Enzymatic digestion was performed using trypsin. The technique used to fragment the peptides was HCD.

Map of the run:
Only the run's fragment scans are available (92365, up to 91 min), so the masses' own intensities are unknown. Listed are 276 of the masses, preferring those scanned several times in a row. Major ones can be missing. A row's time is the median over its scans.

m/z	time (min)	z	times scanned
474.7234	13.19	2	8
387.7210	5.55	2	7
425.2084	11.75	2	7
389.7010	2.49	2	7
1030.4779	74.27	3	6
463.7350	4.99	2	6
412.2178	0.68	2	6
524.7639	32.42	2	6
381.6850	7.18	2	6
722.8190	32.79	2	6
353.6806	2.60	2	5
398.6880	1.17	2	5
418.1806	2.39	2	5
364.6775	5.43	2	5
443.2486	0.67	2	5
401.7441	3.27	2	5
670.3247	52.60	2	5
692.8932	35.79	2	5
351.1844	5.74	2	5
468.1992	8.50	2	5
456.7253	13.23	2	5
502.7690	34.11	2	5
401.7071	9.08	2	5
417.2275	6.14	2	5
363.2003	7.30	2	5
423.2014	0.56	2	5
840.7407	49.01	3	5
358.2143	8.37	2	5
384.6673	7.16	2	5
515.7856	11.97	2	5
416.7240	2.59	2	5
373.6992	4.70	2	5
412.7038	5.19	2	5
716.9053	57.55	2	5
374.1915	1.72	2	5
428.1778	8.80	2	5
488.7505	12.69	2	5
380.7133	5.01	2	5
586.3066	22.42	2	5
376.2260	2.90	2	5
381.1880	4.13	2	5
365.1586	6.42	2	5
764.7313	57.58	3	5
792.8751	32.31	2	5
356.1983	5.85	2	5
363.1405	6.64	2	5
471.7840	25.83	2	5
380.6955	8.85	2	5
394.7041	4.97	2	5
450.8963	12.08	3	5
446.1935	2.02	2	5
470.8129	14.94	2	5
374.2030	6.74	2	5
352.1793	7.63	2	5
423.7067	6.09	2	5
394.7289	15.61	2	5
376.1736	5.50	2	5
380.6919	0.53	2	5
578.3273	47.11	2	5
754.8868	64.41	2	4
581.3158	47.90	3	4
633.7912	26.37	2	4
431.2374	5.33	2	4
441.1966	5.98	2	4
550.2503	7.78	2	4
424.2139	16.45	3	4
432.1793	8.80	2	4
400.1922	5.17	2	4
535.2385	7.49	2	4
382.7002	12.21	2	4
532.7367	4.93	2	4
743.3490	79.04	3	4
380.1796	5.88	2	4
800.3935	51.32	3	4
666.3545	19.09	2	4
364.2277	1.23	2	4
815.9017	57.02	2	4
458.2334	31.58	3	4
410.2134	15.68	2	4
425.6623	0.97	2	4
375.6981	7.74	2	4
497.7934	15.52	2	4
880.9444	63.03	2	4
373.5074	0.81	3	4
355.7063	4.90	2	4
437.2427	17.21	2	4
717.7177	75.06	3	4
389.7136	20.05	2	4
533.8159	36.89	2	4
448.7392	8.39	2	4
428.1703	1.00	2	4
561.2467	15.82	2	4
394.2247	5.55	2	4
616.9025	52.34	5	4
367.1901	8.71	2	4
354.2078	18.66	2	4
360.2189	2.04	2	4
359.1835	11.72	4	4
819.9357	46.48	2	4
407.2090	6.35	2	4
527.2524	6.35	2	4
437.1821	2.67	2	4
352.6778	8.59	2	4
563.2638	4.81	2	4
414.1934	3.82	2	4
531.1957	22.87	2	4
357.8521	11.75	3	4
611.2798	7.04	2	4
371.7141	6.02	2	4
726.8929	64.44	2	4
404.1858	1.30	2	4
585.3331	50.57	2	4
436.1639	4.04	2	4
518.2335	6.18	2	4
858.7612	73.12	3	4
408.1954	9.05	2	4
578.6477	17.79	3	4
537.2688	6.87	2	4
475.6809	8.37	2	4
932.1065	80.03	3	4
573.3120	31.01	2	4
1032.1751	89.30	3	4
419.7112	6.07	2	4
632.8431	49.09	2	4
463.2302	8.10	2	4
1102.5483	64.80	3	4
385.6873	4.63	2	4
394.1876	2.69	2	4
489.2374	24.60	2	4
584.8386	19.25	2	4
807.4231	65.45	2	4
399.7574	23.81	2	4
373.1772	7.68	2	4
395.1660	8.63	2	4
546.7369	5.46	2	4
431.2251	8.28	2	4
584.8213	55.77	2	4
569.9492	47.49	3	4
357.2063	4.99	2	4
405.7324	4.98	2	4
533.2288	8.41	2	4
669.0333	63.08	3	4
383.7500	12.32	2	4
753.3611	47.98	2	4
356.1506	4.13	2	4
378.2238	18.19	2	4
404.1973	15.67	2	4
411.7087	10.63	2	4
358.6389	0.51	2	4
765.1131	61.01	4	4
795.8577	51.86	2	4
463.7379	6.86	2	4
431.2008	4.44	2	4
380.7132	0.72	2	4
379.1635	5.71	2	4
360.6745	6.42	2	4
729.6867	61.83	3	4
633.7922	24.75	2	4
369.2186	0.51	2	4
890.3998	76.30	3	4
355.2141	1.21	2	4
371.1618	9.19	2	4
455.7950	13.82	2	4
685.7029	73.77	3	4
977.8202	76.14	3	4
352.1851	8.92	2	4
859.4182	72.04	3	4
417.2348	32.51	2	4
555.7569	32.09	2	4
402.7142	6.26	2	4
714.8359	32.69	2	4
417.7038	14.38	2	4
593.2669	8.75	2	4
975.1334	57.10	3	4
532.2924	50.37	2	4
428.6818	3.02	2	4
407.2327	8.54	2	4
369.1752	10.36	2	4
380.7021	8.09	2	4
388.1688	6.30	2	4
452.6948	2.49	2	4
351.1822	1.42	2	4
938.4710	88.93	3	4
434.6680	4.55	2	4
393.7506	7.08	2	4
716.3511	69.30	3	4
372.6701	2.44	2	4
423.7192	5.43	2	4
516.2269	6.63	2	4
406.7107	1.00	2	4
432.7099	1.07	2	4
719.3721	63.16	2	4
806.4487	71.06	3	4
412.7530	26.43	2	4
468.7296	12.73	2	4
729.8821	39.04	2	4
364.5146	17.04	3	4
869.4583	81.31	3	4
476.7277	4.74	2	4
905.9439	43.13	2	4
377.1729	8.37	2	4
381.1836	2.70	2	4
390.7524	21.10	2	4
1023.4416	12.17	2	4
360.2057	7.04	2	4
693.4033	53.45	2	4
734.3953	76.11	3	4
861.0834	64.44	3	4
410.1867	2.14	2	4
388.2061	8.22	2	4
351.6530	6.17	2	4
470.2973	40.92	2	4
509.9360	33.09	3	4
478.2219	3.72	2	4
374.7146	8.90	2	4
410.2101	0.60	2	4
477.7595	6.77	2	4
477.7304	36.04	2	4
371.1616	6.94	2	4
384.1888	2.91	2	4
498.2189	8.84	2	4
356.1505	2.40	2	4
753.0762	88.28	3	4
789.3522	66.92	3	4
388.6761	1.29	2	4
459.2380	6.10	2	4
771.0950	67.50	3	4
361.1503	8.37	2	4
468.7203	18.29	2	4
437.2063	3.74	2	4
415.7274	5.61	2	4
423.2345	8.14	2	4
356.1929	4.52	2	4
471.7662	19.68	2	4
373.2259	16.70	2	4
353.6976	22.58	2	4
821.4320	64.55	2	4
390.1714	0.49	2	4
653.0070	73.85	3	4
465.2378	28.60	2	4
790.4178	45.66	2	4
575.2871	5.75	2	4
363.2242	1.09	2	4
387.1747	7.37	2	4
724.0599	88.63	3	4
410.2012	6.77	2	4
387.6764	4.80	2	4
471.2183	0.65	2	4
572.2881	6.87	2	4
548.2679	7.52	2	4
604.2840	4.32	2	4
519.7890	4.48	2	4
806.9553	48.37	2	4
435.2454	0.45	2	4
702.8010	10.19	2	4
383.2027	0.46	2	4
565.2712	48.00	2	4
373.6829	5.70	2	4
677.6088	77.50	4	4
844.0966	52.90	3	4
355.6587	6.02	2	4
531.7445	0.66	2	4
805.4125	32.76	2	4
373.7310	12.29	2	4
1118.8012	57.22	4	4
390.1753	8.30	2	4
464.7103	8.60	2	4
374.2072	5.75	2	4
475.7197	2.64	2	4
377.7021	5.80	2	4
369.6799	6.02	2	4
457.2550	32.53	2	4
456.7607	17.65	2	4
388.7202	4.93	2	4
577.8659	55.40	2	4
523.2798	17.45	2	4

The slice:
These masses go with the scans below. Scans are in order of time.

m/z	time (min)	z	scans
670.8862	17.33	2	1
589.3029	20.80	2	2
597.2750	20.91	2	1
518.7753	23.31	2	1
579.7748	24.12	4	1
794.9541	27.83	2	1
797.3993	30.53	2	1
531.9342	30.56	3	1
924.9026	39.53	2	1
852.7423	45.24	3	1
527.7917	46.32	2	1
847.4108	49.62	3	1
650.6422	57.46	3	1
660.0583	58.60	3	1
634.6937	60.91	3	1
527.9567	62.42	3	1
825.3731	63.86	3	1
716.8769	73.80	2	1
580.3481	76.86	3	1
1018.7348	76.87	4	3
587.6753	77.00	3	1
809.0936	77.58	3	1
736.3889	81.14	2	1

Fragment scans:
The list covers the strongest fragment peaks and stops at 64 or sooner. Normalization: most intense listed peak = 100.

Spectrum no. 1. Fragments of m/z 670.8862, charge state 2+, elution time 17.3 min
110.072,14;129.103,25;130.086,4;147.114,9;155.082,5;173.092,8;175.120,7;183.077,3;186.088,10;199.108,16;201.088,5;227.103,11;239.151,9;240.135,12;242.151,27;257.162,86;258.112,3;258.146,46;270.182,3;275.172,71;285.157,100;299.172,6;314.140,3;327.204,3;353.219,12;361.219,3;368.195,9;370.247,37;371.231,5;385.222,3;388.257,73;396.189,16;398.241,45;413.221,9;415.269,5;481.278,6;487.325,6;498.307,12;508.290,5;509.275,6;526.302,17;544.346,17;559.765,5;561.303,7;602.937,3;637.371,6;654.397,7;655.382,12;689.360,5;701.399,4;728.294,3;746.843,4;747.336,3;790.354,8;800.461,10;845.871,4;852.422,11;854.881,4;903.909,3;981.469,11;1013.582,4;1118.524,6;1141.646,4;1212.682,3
Candidates:
1) KAQNVVQVEAVR, probability 0.90
Annotated peaks: 175.120 is y(1); 257.162 is y(2)-NH3; 701.399 is y(6); 800.461 is y(7); 1013.582 is y(9); 1141.646 is y(10); 1212.682 is y(11)

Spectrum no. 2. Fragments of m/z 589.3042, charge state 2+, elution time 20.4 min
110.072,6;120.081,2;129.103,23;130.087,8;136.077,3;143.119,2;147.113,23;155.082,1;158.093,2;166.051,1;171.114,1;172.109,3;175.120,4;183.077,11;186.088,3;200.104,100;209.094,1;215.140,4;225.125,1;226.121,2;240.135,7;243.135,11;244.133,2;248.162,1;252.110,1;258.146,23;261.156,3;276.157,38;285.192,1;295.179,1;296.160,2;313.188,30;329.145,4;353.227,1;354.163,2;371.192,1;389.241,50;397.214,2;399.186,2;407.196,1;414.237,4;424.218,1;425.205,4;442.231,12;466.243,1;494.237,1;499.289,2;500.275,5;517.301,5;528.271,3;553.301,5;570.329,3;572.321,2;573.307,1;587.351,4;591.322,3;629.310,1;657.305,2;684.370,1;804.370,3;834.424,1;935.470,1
Candidates:
1) IENHYFINK, probability 0.99
Annotated peaks: 110.072 is Imm-H; 120.081 is Imm-F; 129.103 is y(1)-H2O; 130.087 is y(1)-NH3; 136.077 is Imm-Y; 147.113 is y(1); 215.140 is a(2); 225.125 is b(2)-H2O; 243.135 is b(2); 244.133 is y(2)-NH3; 261.156 is y(2); 466.243 is a(4); 494.237 is b(4); 629.310 is a(5); 657.305 is b(5); 684.370 is y(5); 804.370 is b(6); 935.470 is y(7)

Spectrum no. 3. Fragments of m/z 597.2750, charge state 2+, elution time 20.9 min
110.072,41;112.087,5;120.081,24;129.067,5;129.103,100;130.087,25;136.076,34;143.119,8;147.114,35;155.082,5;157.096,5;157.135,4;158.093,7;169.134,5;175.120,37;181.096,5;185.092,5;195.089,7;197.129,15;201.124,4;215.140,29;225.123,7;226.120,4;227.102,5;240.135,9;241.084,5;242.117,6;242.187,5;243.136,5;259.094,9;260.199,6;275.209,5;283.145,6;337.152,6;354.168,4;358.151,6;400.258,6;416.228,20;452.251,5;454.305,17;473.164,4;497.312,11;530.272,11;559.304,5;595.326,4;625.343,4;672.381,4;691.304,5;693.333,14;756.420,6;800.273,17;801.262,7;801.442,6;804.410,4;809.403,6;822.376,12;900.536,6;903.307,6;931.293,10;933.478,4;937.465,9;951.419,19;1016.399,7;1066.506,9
Candidates:
1) EIEEYNPSGR, probability 0.99
Annotated peaks: 112.087 is Imm-R-NH3; 136.076 is Imm-Y; 158.093 is y(1)-NH3; 175.120 is y(1); 215.140 is a(2); 225.123 is b(2)-H2O; 242.117 is internal PSG; 243.136 is b(2); 354.168 is b(3)-H2O; 416.228 is y(4); 530.272 is y(5); 693.333 is y(6); 822.376 is y(7); 951.419 is y(8)

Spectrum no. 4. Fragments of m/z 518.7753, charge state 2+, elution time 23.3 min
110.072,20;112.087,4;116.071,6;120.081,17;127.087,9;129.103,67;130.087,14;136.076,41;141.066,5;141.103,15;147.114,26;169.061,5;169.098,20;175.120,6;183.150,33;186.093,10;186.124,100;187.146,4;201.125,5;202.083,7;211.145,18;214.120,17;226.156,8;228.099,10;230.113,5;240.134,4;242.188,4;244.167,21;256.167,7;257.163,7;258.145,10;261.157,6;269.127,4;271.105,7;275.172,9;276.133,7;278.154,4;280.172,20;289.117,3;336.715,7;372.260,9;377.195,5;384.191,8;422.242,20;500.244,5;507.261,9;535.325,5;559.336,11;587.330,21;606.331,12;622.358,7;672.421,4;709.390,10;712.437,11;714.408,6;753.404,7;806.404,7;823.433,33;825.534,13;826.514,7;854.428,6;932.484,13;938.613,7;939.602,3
Candidates:
1) NVNSSIFQK, probability 0.99
Annotated peaks: 120.081 is Imm-F; 129.103 is y(1)-H2O; 130.087 is y(1)-NH3; 147.114 is y(1); 186.124 is a(2); 214.120 is b(2); 257.163 is y(2)-H2O; 258.145 is y(2)-NH3; 271.105 is internal NSS-H2O; 275.172 is y(2); 289.117 is internal NSS; 422.242 is y(3); 535.325 is y(4); 622.358 is y(5); 709.390 is y(6); 806.404 is y(7)-NH3; 823.433 is y(7)

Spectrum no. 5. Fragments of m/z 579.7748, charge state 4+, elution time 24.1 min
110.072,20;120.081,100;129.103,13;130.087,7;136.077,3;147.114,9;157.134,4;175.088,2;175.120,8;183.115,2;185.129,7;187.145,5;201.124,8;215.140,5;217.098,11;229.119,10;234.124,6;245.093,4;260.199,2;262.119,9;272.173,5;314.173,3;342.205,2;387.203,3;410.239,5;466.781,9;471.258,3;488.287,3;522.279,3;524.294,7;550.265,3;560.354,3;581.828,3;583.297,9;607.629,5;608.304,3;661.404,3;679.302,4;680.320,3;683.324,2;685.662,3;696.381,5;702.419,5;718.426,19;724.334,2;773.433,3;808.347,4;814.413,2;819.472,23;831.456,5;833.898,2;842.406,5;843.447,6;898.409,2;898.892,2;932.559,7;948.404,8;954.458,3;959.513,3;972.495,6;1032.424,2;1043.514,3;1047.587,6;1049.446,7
Candidates:
1) FNFSHGTHEYHQETLNNLK, probability 0.99
Annotated peaks: 110.072 is Imm-H; 120.081 is Imm-F; 129.103 is y(1)-H2O; 130.087 is y(1)-NH3; 136.077 is Imm-Y; 147.114 is y(1); 187.145 is internal TL-CO; 215.140 is internal TL; 234.124 is a(2); 245.093 is b(2)-NH3; 260.199 is y(2); 262.119 is b(2); 471.258 is y(4)-NH3; 488.287 is y(4); 607.629 is y(15) 3+; 679.302 is b(11) 2+; 685.662 is y(17) 3+; 702.419 is y(6); 831.456 is y(7); 833.898 is y(14)-NH3 2+; 842.406 is y(14) 2+; 954.458 is y(16) 2+; 959.513 is y(8)

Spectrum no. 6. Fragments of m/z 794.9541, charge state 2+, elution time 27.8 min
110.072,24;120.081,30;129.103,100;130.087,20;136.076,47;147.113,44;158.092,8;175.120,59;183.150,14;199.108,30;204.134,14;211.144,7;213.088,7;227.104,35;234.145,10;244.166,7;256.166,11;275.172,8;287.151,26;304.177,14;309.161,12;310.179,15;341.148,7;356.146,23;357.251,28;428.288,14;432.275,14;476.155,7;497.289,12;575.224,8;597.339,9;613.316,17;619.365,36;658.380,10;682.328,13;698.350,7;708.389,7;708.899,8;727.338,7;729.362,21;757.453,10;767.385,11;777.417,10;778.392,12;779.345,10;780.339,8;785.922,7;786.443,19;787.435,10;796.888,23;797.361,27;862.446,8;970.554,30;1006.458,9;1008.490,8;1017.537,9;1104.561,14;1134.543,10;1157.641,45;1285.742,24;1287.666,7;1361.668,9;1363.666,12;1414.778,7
Candidates:
1) FRKPVVAGDTLVMR, probability 0.90
Annotated peaks: 120.081 is Imm-F; 158.092 is y(1)-NH3; 175.120 is y(1); 287.151 is b(2)-NH3; 304.177 is b(2); 432.275 is b(3); 619.365 is y(5); 786.443 is precursor-NH3 2+; 862.446 is y(8); 970.554 is b(9); 1157.641 is y(11); 1285.742 is y(12); 1414.778 is b(13)

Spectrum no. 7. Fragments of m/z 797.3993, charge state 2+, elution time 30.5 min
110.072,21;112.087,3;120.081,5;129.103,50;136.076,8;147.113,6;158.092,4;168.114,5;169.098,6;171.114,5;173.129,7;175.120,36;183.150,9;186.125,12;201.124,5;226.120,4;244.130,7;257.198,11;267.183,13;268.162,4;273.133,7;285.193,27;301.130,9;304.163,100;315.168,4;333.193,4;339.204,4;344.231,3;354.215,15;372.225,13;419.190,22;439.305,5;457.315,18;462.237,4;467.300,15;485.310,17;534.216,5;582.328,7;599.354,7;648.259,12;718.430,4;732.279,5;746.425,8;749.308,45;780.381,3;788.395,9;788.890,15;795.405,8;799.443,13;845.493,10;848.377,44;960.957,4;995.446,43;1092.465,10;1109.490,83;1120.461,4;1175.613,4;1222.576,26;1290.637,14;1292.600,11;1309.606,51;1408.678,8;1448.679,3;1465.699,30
Candidates:
1) KGVSINFVTNDDER, probability 0.99
Annotated peaks: 112.087 is Imm-R-NH3; 120.081 is Imm-F; 158.092 is y(1)-NH3; 168.114 is b(2)-H2O; 169.098 is b(2)-NH3; 173.129 is internal SI-CO; 175.120 is y(1); 186.125 is b(2); 201.124 is internal SI; 226.120 is internal GVS-H2O; 244.130 is internal GVS; 257.198 is a(3); 267.183 is b(3)-H2O; 285.193 is b(3); 304.163 is y(2); 315.168 is internal SIN; 344.231 is a(4); 354.215 is b(4)-H2O; 372.225 is b(4); 419.190 is y(3); 457.315 is a(5); 462.237 is internal SINF; 467.300 is b(5)-H2O; 485.310 is b(5); 534.216 is y(4); 582.328 is b(6)-NH3; 599.354 is b(6); 648.259 is y(5); 718.430 is a(7); 732.279 is y(6)-NH3; 746.425 is b(7); 749.308 is y(6); 788.395 is precursor-H2O 2+; 788.890 is precursor-NH3 2+; 845.493 is b(8); 848.377 is y(7); 995.446 is y(8); 1092.465 is y(9)-NH3; 1109.490 is y(9); 1175.613 is b(11); 1222.576 is y(10); 1290.637 is b(12); 1309.606 is y(11); 1408.678 is y(12); 1448.679 is y(13)-NH3; 1465.699 is y(13)

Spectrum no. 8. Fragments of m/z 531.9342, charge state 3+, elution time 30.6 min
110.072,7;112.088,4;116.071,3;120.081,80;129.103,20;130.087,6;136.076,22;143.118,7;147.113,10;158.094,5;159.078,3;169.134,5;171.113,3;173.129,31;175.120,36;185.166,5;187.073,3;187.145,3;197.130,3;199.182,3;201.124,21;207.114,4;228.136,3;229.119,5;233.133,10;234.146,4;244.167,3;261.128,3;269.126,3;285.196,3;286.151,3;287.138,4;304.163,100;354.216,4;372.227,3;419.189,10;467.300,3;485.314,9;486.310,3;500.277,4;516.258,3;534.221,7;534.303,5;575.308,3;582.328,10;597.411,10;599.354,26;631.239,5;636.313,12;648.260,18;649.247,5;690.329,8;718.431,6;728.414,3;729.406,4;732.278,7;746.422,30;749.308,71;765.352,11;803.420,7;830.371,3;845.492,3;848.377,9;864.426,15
Same neutral mass as scan 7, at another charge and at about the same time. Recurring here: that scan's b(8), y(1), y(2), y(3), y(4), y(5), y(6) and y(7).
Candidates:
1) KGVSINFVTNDDER, probability 0.99
Annotated peaks: 112.088 is Imm-R-NH3; 120.081 is Imm-F; 158.094 is y(1)-NH3; 173.129 is internal SI-CO; 175.120 is y(1); 201.124 is internal SI; 228.136 is internal IN; 285.196 is b(3); 286.151 is y(2)-H2O; 287.138 is y(2)-NH3; 304.163 is y(2); 354.216 is b(4)-H2O; 372.227 is b(4); 419.189 is y(3); 467.300 is b(5)-H2O; 485.314 is b(5); 534.221 is y(4); 582.328 is b(6)-NH3; 599.354 is b(6); 631.239 is y(5)-NH3; 648.260 is y(5); 718.431 is a(7); 728.414 is b(7)-H2O; 732.278 is y(6)-NH3; 746.422 is b(7); 749.308 is y(6); 830.371 is y(7)-H2O; 845.492 is b(8); 848.377 is y(7)

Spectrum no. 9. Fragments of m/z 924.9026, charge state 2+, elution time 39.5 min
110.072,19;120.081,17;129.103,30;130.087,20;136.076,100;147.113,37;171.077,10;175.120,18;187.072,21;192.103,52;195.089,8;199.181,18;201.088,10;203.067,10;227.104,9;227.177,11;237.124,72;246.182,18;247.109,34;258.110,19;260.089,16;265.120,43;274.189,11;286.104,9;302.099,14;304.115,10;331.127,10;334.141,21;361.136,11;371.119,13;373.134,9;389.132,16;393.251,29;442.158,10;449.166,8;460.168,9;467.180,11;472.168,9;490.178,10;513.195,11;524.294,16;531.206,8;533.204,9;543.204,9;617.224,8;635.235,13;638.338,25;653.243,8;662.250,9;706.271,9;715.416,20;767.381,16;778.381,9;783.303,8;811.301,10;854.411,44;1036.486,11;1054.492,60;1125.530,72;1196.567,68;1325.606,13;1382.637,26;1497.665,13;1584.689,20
Candidates:
1) YTSDGEAAEASENMFVK, probability 0.99
Annotated peaks: 120.081 is Imm-F; 129.103 is y(1)-H2O; 130.087 is y(1)-NH3; 136.076 is Imm-Y; 147.113 is y(1); 187.072 is internal GE; 201.088 is internal EA; 203.067 is internal SD; 237.124 is a(2); 246.182 is y(2); 247.109 is b(2)-H2O; 258.110 is internal GEA; 260.089 is internal SDG; 265.120 is b(2); 286.104 is internal TSD-H2O; 302.099 is internal DGE; 304.115 is internal TSD; 331.127 is internal SEN; 334.141 is b(3)-H2O; 361.136 is internal TSDG; 373.134 is internal DGEA; 389.132 is internal SDGE; 393.251 is y(3); 449.166 is b(4)-H2O; 467.180 is b(4); 524.294 is y(4); 635.235 is b(6)-H2O; 638.338 is y(5); 653.243 is b(6); 706.271 is b(7)-H2O; 767.381 is y(6); 854.411 is y(7); 1036.486 is y(9)-H2O; 1054.492 is y(9); 1125.530 is y(10); 1196.567 is y(11); 1325.606 is y(12); 1382.637 is y(13); 1497.665 is y(14); 1584.689 is y(15)

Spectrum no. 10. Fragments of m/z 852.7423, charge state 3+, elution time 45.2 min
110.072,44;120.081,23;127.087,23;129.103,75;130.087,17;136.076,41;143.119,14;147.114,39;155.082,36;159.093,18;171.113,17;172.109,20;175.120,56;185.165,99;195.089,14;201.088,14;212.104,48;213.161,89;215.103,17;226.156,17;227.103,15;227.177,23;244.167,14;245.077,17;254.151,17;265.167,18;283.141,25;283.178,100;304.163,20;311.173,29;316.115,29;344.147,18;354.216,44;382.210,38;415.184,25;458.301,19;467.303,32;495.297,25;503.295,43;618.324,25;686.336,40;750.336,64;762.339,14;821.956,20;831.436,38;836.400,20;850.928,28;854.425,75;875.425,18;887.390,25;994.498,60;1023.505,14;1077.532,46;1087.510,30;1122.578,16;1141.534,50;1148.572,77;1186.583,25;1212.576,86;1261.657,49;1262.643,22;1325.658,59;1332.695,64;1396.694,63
Candidates:
1) LVVDEAVNDDNSVVSLHPETM[Oxidation]EK, probability 0.90
Annotated peaks: 110.072 is Imm-H; 129.103 is y(1)-H2O; 130.087 is y(1)-NH3; 147.114 is y(1); 185.165 is a(2); 213.161 is b(2); 686.336 is y(6)-CH4SO; 750.336 is y(6); 887.390 is y(7); 1087.510 is y(9); 1122.578 is y(10)-CH4SO; 1186.583 is y(10)

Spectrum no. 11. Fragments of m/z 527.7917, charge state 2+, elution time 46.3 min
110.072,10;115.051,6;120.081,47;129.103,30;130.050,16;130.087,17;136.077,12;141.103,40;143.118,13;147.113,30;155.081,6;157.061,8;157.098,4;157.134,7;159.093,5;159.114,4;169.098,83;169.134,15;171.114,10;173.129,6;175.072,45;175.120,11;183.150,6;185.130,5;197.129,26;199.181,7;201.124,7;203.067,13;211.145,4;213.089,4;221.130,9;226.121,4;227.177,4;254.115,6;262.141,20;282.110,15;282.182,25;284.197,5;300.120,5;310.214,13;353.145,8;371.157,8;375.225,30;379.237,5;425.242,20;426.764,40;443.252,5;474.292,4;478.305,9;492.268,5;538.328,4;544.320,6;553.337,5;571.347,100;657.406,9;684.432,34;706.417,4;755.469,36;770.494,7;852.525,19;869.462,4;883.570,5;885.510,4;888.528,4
Candidates:
1) DSPALPVLDK, probability 0.99
Annotated peaks: 129.103 is y(1)-H2O; 130.087 is y(1)-NH3; 141.103 is internal PA-CO; 147.113 is y(1); 157.134 is internal AL-CO; 169.098 is internal PA; 169.134 is internal PV-CO; 175.072 is a(2); 183.150 is internal LP-CO; 185.130 is internal AL; 197.129 is internal PV; 203.067 is b(2); 211.145 is internal LP; 262.141 is y(2); 282.110 is b(3)-H2O; 282.182 is internal PAL; 300.120 is b(3); 310.214 is internal LPV; 353.145 is b(4)-H2O; 371.157 is b(4); 375.225 is y(3); 379.237 is internal PALP; 425.242 is internal PVLD; 426.764 is y(8) 2+; 474.292 is y(4); 478.305 is internal PALPV; 553.337 is y(5)-H2O; 571.347 is y(5); 684.432 is y(6); 755.469 is y(7); 852.525 is y(8)

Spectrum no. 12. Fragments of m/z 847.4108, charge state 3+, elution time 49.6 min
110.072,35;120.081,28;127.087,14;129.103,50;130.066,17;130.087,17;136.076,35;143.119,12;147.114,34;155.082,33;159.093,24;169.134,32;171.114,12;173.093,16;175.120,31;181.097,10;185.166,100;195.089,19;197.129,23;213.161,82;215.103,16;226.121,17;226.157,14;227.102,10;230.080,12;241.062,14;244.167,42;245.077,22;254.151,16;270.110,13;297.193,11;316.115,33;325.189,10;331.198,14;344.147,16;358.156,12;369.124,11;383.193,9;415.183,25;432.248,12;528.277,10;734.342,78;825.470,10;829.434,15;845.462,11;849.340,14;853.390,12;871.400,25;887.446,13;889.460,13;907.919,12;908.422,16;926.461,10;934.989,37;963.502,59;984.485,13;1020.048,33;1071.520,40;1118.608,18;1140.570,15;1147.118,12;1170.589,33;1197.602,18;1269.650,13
Compared with scan 10, the neutral mass is about 15.99 Da lighter. Recurring here: scan 10's b(2) and y(1). Moved by the same mass: scan 10's y(6) to 734.342, y(7) to 871.400, y(9) to 1071.520, y(10) to 1170.589.
Candidates:
1) LVVDEAVNDDNSVVSLHPETMEK, probability 0.90
Annotated peaks: 110.072 is Imm-H; 129.103 is y(1)-H2O; 130.087 is y(1)-NH3; 147.114 is y(1); 185.166 is a(2); 213.161 is b(2); 316.115 is internal DEA; 344.147 is internal VDE; 415.183 is internal VDEA; 734.342 is y(6); 853.390 is y(7)-H2O; 871.400 is y(7); 907.919 is y(16) 2+; 908.422 is y(16) 2+ M+1; 984.485 is y(8); 1071.520 is y(9); 1170.589 is y(10); 1269.650 is y(11)

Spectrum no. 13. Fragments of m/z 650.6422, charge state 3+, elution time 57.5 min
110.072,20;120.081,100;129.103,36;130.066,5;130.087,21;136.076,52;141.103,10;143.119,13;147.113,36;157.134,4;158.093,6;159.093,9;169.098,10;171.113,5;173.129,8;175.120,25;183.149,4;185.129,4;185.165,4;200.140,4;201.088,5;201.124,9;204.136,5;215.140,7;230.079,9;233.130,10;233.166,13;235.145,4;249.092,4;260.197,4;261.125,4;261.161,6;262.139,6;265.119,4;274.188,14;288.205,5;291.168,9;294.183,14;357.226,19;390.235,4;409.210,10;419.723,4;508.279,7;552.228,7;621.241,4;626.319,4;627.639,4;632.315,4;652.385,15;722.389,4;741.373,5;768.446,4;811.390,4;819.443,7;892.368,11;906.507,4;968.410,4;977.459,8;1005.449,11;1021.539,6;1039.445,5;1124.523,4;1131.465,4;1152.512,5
Candidates:
1) NDVMGQFHDALYLGDVR, probability 0.90
Annotated peaks: 110.072 is Imm-H; 120.081 is Imm-F; 136.076 is Imm-Y; 158.093 is y(1)-NH3; 175.120 is y(1); 230.079 is b(2); 274.188 is y(2); 722.389 is y(6); 811.390 is y(14) 2+; 906.507 is y(8); 1021.539 is y(9)

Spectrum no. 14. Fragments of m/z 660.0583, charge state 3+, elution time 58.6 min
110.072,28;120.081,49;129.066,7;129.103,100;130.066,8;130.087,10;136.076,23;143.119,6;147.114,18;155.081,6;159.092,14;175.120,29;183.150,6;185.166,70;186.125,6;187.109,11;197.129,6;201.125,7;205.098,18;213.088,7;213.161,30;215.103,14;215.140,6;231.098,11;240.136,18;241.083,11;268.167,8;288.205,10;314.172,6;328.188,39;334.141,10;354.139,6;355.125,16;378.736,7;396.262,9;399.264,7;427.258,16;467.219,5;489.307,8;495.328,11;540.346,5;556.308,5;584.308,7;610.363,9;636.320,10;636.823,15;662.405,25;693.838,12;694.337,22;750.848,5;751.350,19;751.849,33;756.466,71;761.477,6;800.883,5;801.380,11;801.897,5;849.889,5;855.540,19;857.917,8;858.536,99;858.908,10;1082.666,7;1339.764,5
Candidates:
1) IVDVLVEQNIVPGIKVDK, probability 0.99
Annotated peaks: 129.103 is y(1)-H2O; 130.087 is y(1)-NH3; 147.114 is y(1); 185.166 is a(2); 213.161 is b(2); 268.167 is internal PGI; 314.172 is internal VDV; 328.188 is b(3); 378.736 is y(7) 2+; 396.262 is internal PGIK; 399.264 is a(4); 427.258 is b(4); 489.307 is y(4); 495.328 is internal PGIKV; 540.346 is b(5); 610.363 is internal PGIKVD; 756.466 is y(7); 855.540 is y(8); 1082.666 is y(10); 1339.764 is y(12)

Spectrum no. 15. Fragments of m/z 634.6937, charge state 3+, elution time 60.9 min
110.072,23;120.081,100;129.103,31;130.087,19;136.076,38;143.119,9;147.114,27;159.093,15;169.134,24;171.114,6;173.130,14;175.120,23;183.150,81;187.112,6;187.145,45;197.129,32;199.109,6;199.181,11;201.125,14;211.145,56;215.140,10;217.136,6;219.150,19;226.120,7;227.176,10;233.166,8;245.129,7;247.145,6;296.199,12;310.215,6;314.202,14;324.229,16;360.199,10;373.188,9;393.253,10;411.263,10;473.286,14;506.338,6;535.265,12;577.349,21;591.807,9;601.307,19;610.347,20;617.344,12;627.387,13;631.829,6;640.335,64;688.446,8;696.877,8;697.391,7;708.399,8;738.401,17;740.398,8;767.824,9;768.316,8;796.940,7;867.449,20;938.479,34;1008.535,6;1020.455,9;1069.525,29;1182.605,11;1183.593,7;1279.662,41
Candidates:
1) VP[Oxidation]ILALPLMAEQHLNAR, probability 0.35
2) VPILALP[Oxidation]LMAEQHLNAR, probability 0.35
3) VPILALPLM[Oxidation]AEQHLNAR, probability 0.25
Positional isomers that this scan does not fully resolve.
Annotated peaks (top candidate): 110.072 is Imm-H; 175.120 is y(1); 324.229 is internal LPL; 360.199 is y(3); 411.263 is internal P[Oxidation]ILA; 473.286 is y(4); 535.265 is y(9) 2+; 591.807 is y(10) 2+; 610.347 is y(5); 631.829 is y(11)-NH3 2+; 640.335 is y(11) 2+; 696.877 is y(12) 2+; 738.401 is y(6); 867.449 is y(7); 938.479 is y(8); 1069.525 is y(9); 1182.605 is y(10); 1279.662 is y(11)

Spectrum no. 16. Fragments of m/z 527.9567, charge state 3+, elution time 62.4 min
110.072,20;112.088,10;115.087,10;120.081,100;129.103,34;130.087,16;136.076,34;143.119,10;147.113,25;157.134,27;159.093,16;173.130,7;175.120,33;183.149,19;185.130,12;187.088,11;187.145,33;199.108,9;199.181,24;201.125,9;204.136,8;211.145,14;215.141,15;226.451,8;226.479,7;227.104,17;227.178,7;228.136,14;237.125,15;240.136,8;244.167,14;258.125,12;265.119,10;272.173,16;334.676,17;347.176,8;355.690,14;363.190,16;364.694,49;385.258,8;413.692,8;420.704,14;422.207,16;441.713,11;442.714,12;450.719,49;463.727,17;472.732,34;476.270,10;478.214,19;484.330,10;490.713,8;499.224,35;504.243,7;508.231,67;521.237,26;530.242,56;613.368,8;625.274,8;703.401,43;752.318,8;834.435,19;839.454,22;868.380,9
Candidates:
1) LITYGTVMGGLLSEK, probability 0.90
Annotated peaks: 129.103 is y(1)-H2O; 130.087 is y(1)-NH3; 136.076 is Imm-Y; 147.113 is y(1); 199.181 is a(2); 227.178 is b(2); 363.190 is y(3); 476.270 is y(4); 703.401 is y(7); 834.435 is y(8)

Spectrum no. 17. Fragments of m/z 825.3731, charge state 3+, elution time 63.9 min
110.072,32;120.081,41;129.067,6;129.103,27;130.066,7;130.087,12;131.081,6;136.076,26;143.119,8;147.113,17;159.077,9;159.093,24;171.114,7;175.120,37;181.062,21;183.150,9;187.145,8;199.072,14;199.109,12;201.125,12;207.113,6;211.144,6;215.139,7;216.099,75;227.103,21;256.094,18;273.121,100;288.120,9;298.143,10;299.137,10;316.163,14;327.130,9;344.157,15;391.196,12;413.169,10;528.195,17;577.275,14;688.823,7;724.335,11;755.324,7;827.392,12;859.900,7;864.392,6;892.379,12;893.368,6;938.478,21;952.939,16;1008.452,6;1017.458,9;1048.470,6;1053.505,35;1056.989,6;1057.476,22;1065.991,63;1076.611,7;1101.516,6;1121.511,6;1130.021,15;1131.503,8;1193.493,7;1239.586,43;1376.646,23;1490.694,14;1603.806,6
Candidates:
1) SQGAPEADDLNHWDITFWSER, probability 0.99
Annotated peaks: 110.072 is Imm-H; 120.081 is Imm-F; 129.067 is internal GA; 159.093 is Imm-W; 175.120 is y(1); 187.145 is internal IT-CO; 199.072 is b(2)-NH3; 199.109 is internal PE-CO; 215.139 is internal IT; 216.099 is b(2); 227.103 is internal PE; 256.094 is b(3)-NH3; 273.121 is b(3); 298.143 is internal APE; 316.163 is a(4); 327.130 is b(4)-NH3; 344.157 is b(4); 391.196 is y(3); 413.169 is internal PEAD; 528.195 is internal PEADD; 577.275 is y(4); 688.823 is y(10) 2+; 859.900 is y(13) 2+; 938.478 is y(7); 952.939 is y(15) 2+; 1008.452 is y(16)-H2O 2+; 1017.458 is y(16) 2+; 1053.505 is y(8); 1056.989 is y(17)-H2O 2+; 1057.476 is y(17)-NH3 2+; 1065.991 is y(17) 2+; 1121.511 is y(19)-NH3 2+; 1130.021 is y(19) 2+; 1239.586 is y(9); 1376.646 is y(10); 1490.694 is y(11)

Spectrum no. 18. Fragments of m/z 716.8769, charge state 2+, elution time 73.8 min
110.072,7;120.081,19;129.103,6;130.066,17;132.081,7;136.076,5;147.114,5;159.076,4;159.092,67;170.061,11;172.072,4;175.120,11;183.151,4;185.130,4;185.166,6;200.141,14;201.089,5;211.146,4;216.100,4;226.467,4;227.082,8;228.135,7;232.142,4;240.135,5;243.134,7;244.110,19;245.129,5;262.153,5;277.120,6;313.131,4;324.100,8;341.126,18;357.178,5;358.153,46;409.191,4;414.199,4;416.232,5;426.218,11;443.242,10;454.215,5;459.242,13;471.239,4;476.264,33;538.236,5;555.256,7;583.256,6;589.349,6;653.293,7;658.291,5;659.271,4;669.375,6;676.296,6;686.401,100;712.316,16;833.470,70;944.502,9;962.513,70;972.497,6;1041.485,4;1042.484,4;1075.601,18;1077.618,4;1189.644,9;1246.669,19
Candidates:
1) WGNIEFPLPFGR, probability 0.60
2) WGNLEFPLPFGR, probability 0.25
The sequence fits with Ile and with Leu.
Annotated peaks (top candidate): 120.081 is Imm-F; 159.092 is Imm-W; 172.072 is internal GN; 175.120 is y(1); 183.151 is internal PL-CO; 200.141 is internal NI-CO; 211.146 is internal PL; 228.135 is internal NI; 232.142 is y(2); 243.134 is internal IE; 244.110 is b(2); 245.129 is internal FP; 277.120 is internal EF; 341.126 is b(3)-NH3; 357.178 is internal NIE; 358.153 is b(3); 414.199 is internal GNIE; 443.242 is a(4); 454.215 is b(4)-NH3; 459.242 is y(4)-NH3; 471.239 is b(4); 476.264 is y(4); 583.256 is b(5)-NH3; 589.349 is y(5); 669.375 is y(6)-NH3; 686.401 is y(6); 833.470 is y(7); 944.502 is y(8)-H2O; 962.513 is y(8); 1075.601 is y(9); 1189.644 is y(10); 1246.669 is y(11)

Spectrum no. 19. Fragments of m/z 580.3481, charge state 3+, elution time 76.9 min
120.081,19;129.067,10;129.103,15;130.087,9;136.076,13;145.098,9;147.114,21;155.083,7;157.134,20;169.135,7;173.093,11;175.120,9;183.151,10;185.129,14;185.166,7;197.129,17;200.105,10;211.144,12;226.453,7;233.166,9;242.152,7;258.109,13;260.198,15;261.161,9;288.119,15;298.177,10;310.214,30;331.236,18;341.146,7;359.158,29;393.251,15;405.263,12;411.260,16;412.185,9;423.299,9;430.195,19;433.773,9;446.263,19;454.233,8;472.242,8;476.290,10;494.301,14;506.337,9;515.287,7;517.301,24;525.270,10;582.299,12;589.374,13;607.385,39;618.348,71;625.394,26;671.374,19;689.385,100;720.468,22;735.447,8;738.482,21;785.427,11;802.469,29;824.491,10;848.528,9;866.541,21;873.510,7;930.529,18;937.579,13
Candidates:
1) IPVITTIAGALATADAIK, probability 0.95
Annotated peaks: 129.067 is internal AG; 129.103 is y(1)-H2O; 130.087 is y(1)-NH3; 145.098 is internal AT-CO; 147.114 is y(1); 155.083 is internal AT-H2O; 157.134 is internal IA-CO; 169.135 is internal PV-CO; 173.093 is internal AT; 183.151 is a(2); 185.129 is internal IA; 197.129 is internal PV; 200.105 is internal AGA; 211.144 is b(2); 242.152 is internal IAG; 258.109 is internal ADA; 260.198 is y(2); 288.119 is internal TAD; 310.214 is b(3); 331.236 is y(3); 359.158 is internal ATAD; 411.260 is internal PVIT; 423.299 is b(4); 446.263 is y(4); 506.337 is b(5)-H2O; 517.301 is y(5); 607.385 is b(6)-H2O; 618.348 is y(6); 625.394 is b(6); 671.374 is y(7)-H2O; 689.385 is y(7); 720.468 is b(7)-H2O; 738.482 is b(7); 802.469 is y(8); 848.528 is b(9)-H2O; 866.541 is b(9); 873.510 is y(9); 930.529 is y(10); 937.579 is b(10)

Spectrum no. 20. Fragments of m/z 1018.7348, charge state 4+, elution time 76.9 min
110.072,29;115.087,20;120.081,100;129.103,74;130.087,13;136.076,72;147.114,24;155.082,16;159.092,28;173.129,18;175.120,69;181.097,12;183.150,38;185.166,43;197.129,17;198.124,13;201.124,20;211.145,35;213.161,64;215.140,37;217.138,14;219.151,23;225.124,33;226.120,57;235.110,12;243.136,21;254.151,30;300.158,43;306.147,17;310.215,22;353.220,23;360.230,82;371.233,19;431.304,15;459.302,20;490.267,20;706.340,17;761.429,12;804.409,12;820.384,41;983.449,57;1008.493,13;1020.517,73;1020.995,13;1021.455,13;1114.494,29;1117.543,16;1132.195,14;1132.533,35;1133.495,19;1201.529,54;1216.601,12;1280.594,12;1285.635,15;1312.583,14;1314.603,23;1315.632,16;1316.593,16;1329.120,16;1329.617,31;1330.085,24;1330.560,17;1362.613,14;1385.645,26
Candidates:
1) LVFVPEGTDEKTEFEVYNFTGAGGVALSMYNTDESVR, probability 0.90
Annotated peaks: 120.081 is Imm-F; 136.076 is Imm-Y; 175.120 is y(1); 185.166 is a(2); 213.161 is b(2); 306.147 is internal FTG; 360.230 is b(3); 371.233 is internal VALS; 431.304 is a(4); 459.302 is b(4); 490.267 is y(4); 706.340 is y(6); 820.384 is y(7); 983.449 is y(8); 1114.494 is y(9); 1201.529 is y(10); 1314.603 is y(11); 1385.645 is y(12)

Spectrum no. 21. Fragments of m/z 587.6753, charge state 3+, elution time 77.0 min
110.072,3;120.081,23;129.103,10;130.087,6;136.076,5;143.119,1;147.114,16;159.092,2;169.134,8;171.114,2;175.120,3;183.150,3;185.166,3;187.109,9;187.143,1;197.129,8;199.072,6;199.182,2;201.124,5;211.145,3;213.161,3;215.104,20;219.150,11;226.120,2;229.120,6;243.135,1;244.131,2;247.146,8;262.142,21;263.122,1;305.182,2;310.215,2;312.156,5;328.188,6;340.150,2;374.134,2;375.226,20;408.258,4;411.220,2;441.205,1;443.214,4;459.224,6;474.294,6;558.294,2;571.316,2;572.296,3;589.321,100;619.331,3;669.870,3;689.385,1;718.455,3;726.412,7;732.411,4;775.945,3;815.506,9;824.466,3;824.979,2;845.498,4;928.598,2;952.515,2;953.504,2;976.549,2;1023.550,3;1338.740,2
Candidates:
1) IPVITTIAGALATADAIK, carrying a sodium ion in place of a proton (+21.982 Da) at an undetermined site, probability 0.40
Annotated peaks: 129.103 is y(1)-H2O; 130.087 is y(1)-NH3; 147.114 is y(1); 183.150 is a(2); 211.145 is b(2); 310.215 is b(3); 312.156 is y(6)-NH3 2+; 669.870 is y(14) 2+; 726.412 is y(15) 2+; 775.945 is y(16) 2+; 824.466 is y(17) 2+; 952.515 is y(10); 1023.550 is y(11); 1338.740 is y(14)

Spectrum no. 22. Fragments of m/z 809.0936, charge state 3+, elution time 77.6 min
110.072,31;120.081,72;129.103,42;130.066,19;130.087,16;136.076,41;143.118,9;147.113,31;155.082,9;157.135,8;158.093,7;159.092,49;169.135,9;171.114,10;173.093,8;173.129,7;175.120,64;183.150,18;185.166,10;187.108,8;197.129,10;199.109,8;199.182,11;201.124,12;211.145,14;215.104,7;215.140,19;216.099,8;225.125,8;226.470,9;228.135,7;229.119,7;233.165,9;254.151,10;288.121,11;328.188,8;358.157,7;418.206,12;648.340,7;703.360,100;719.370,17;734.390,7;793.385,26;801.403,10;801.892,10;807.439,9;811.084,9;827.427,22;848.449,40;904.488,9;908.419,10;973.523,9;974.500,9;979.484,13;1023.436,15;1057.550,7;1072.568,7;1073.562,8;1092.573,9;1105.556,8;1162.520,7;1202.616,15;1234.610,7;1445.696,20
Candidates:
1) NVHGVLNAVSWGVLMPMGAVFAR, probability 0.90
Annotated peaks: 110.072 is Imm-H; 120.081 is Imm-F; 158.093 is y(1)-NH3; 159.092 is Imm-W; 175.120 is y(1); 228.135 is internal GAV; 734.390 is b(7); 848.449 is y(8); 904.488 is b(9); 973.523 is b(10)-H2O; 974.500 is b(10)-NH3; 979.484 is y(9); 1092.573 is y(10); 1234.610 is b(12)

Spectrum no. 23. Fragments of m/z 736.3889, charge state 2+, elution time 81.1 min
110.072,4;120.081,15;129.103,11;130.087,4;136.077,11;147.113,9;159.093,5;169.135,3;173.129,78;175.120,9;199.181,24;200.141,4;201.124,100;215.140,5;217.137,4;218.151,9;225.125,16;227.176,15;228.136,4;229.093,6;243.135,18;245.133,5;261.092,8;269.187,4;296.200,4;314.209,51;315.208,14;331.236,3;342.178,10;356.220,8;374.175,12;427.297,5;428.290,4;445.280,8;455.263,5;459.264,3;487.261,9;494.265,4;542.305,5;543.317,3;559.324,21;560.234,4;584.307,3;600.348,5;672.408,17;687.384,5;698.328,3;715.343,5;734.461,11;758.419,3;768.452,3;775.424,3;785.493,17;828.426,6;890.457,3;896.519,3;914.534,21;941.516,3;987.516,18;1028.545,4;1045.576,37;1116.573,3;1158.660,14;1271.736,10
Candidates:
1) [Acetyl]-SLLEPEAFDLPAK, probability 0.99
Annotated peaks: 120.081 is Imm-F; 129.103 is y(1)-H2O; 130.087 is y(1)-NH3; 147.113 is y(1); 200.141 is y(2)-H2O; 201.124 is y(2)-NH3; 215.140 is a(2); 218.151 is y(2); 225.125 is b(2)-H2O; 243.135 is b(2); 315.208 is y(3); 356.220 is b(3); 428.290 is y(4); 494.265 is y(9) 2+; 543.317 is y(5); 560.234 is internal PEAFD; 890.457 is y(8); 987.516 is y(9); 1116.573 is y(10)

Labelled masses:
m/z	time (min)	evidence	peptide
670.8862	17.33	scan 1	KAQNVVQVEAVR
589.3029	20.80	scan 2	IENHYFINK
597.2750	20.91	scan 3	EIEEYNPSGR
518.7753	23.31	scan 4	NVNSSIFQK
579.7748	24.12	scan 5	FNFSHGTHEYHQETLNNLK
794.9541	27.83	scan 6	FRKPVVAGDTLVMR
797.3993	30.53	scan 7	KGVSINFVTNDDER
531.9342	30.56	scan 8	KGVSINFVTNDDER
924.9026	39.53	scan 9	YTSDGEAAEASENMFVK
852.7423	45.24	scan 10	LVVDEAVNDDNSVVSLHPETM[Oxidation]EK
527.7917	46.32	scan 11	DSPALPVLDK
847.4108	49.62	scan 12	LVVDEAVNDDNSVVSLHPETMEK
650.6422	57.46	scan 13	NDVMGQFHDALYLGDVR
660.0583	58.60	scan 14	IVDVLVEQNIVPGIKVDK
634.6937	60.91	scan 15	VP[Oxidation]ILALPLMAEQHLNAR (site uncertain)
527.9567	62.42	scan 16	LITYGTVMGGLLSEK
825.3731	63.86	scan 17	SQGAPEADDLNHWDITFWSER
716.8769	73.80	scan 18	WGNIEFPLPFGR (I or L uncertain)
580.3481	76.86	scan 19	IPVITTIAGALATADAIK
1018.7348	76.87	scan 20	LVFVPEGTDEKTEFEVYNFTGAGGVALSMYNTDESVR
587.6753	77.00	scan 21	IPVITTIAGALATADAIK, carrying a sodium ion in place of a proton (+21.982 Da) at an undetermined site (only a guess)
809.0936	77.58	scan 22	NVHGVLNAVSWGVLMPMGAVFAR
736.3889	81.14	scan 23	[Acetyl]-SLLEPEAFDLPAK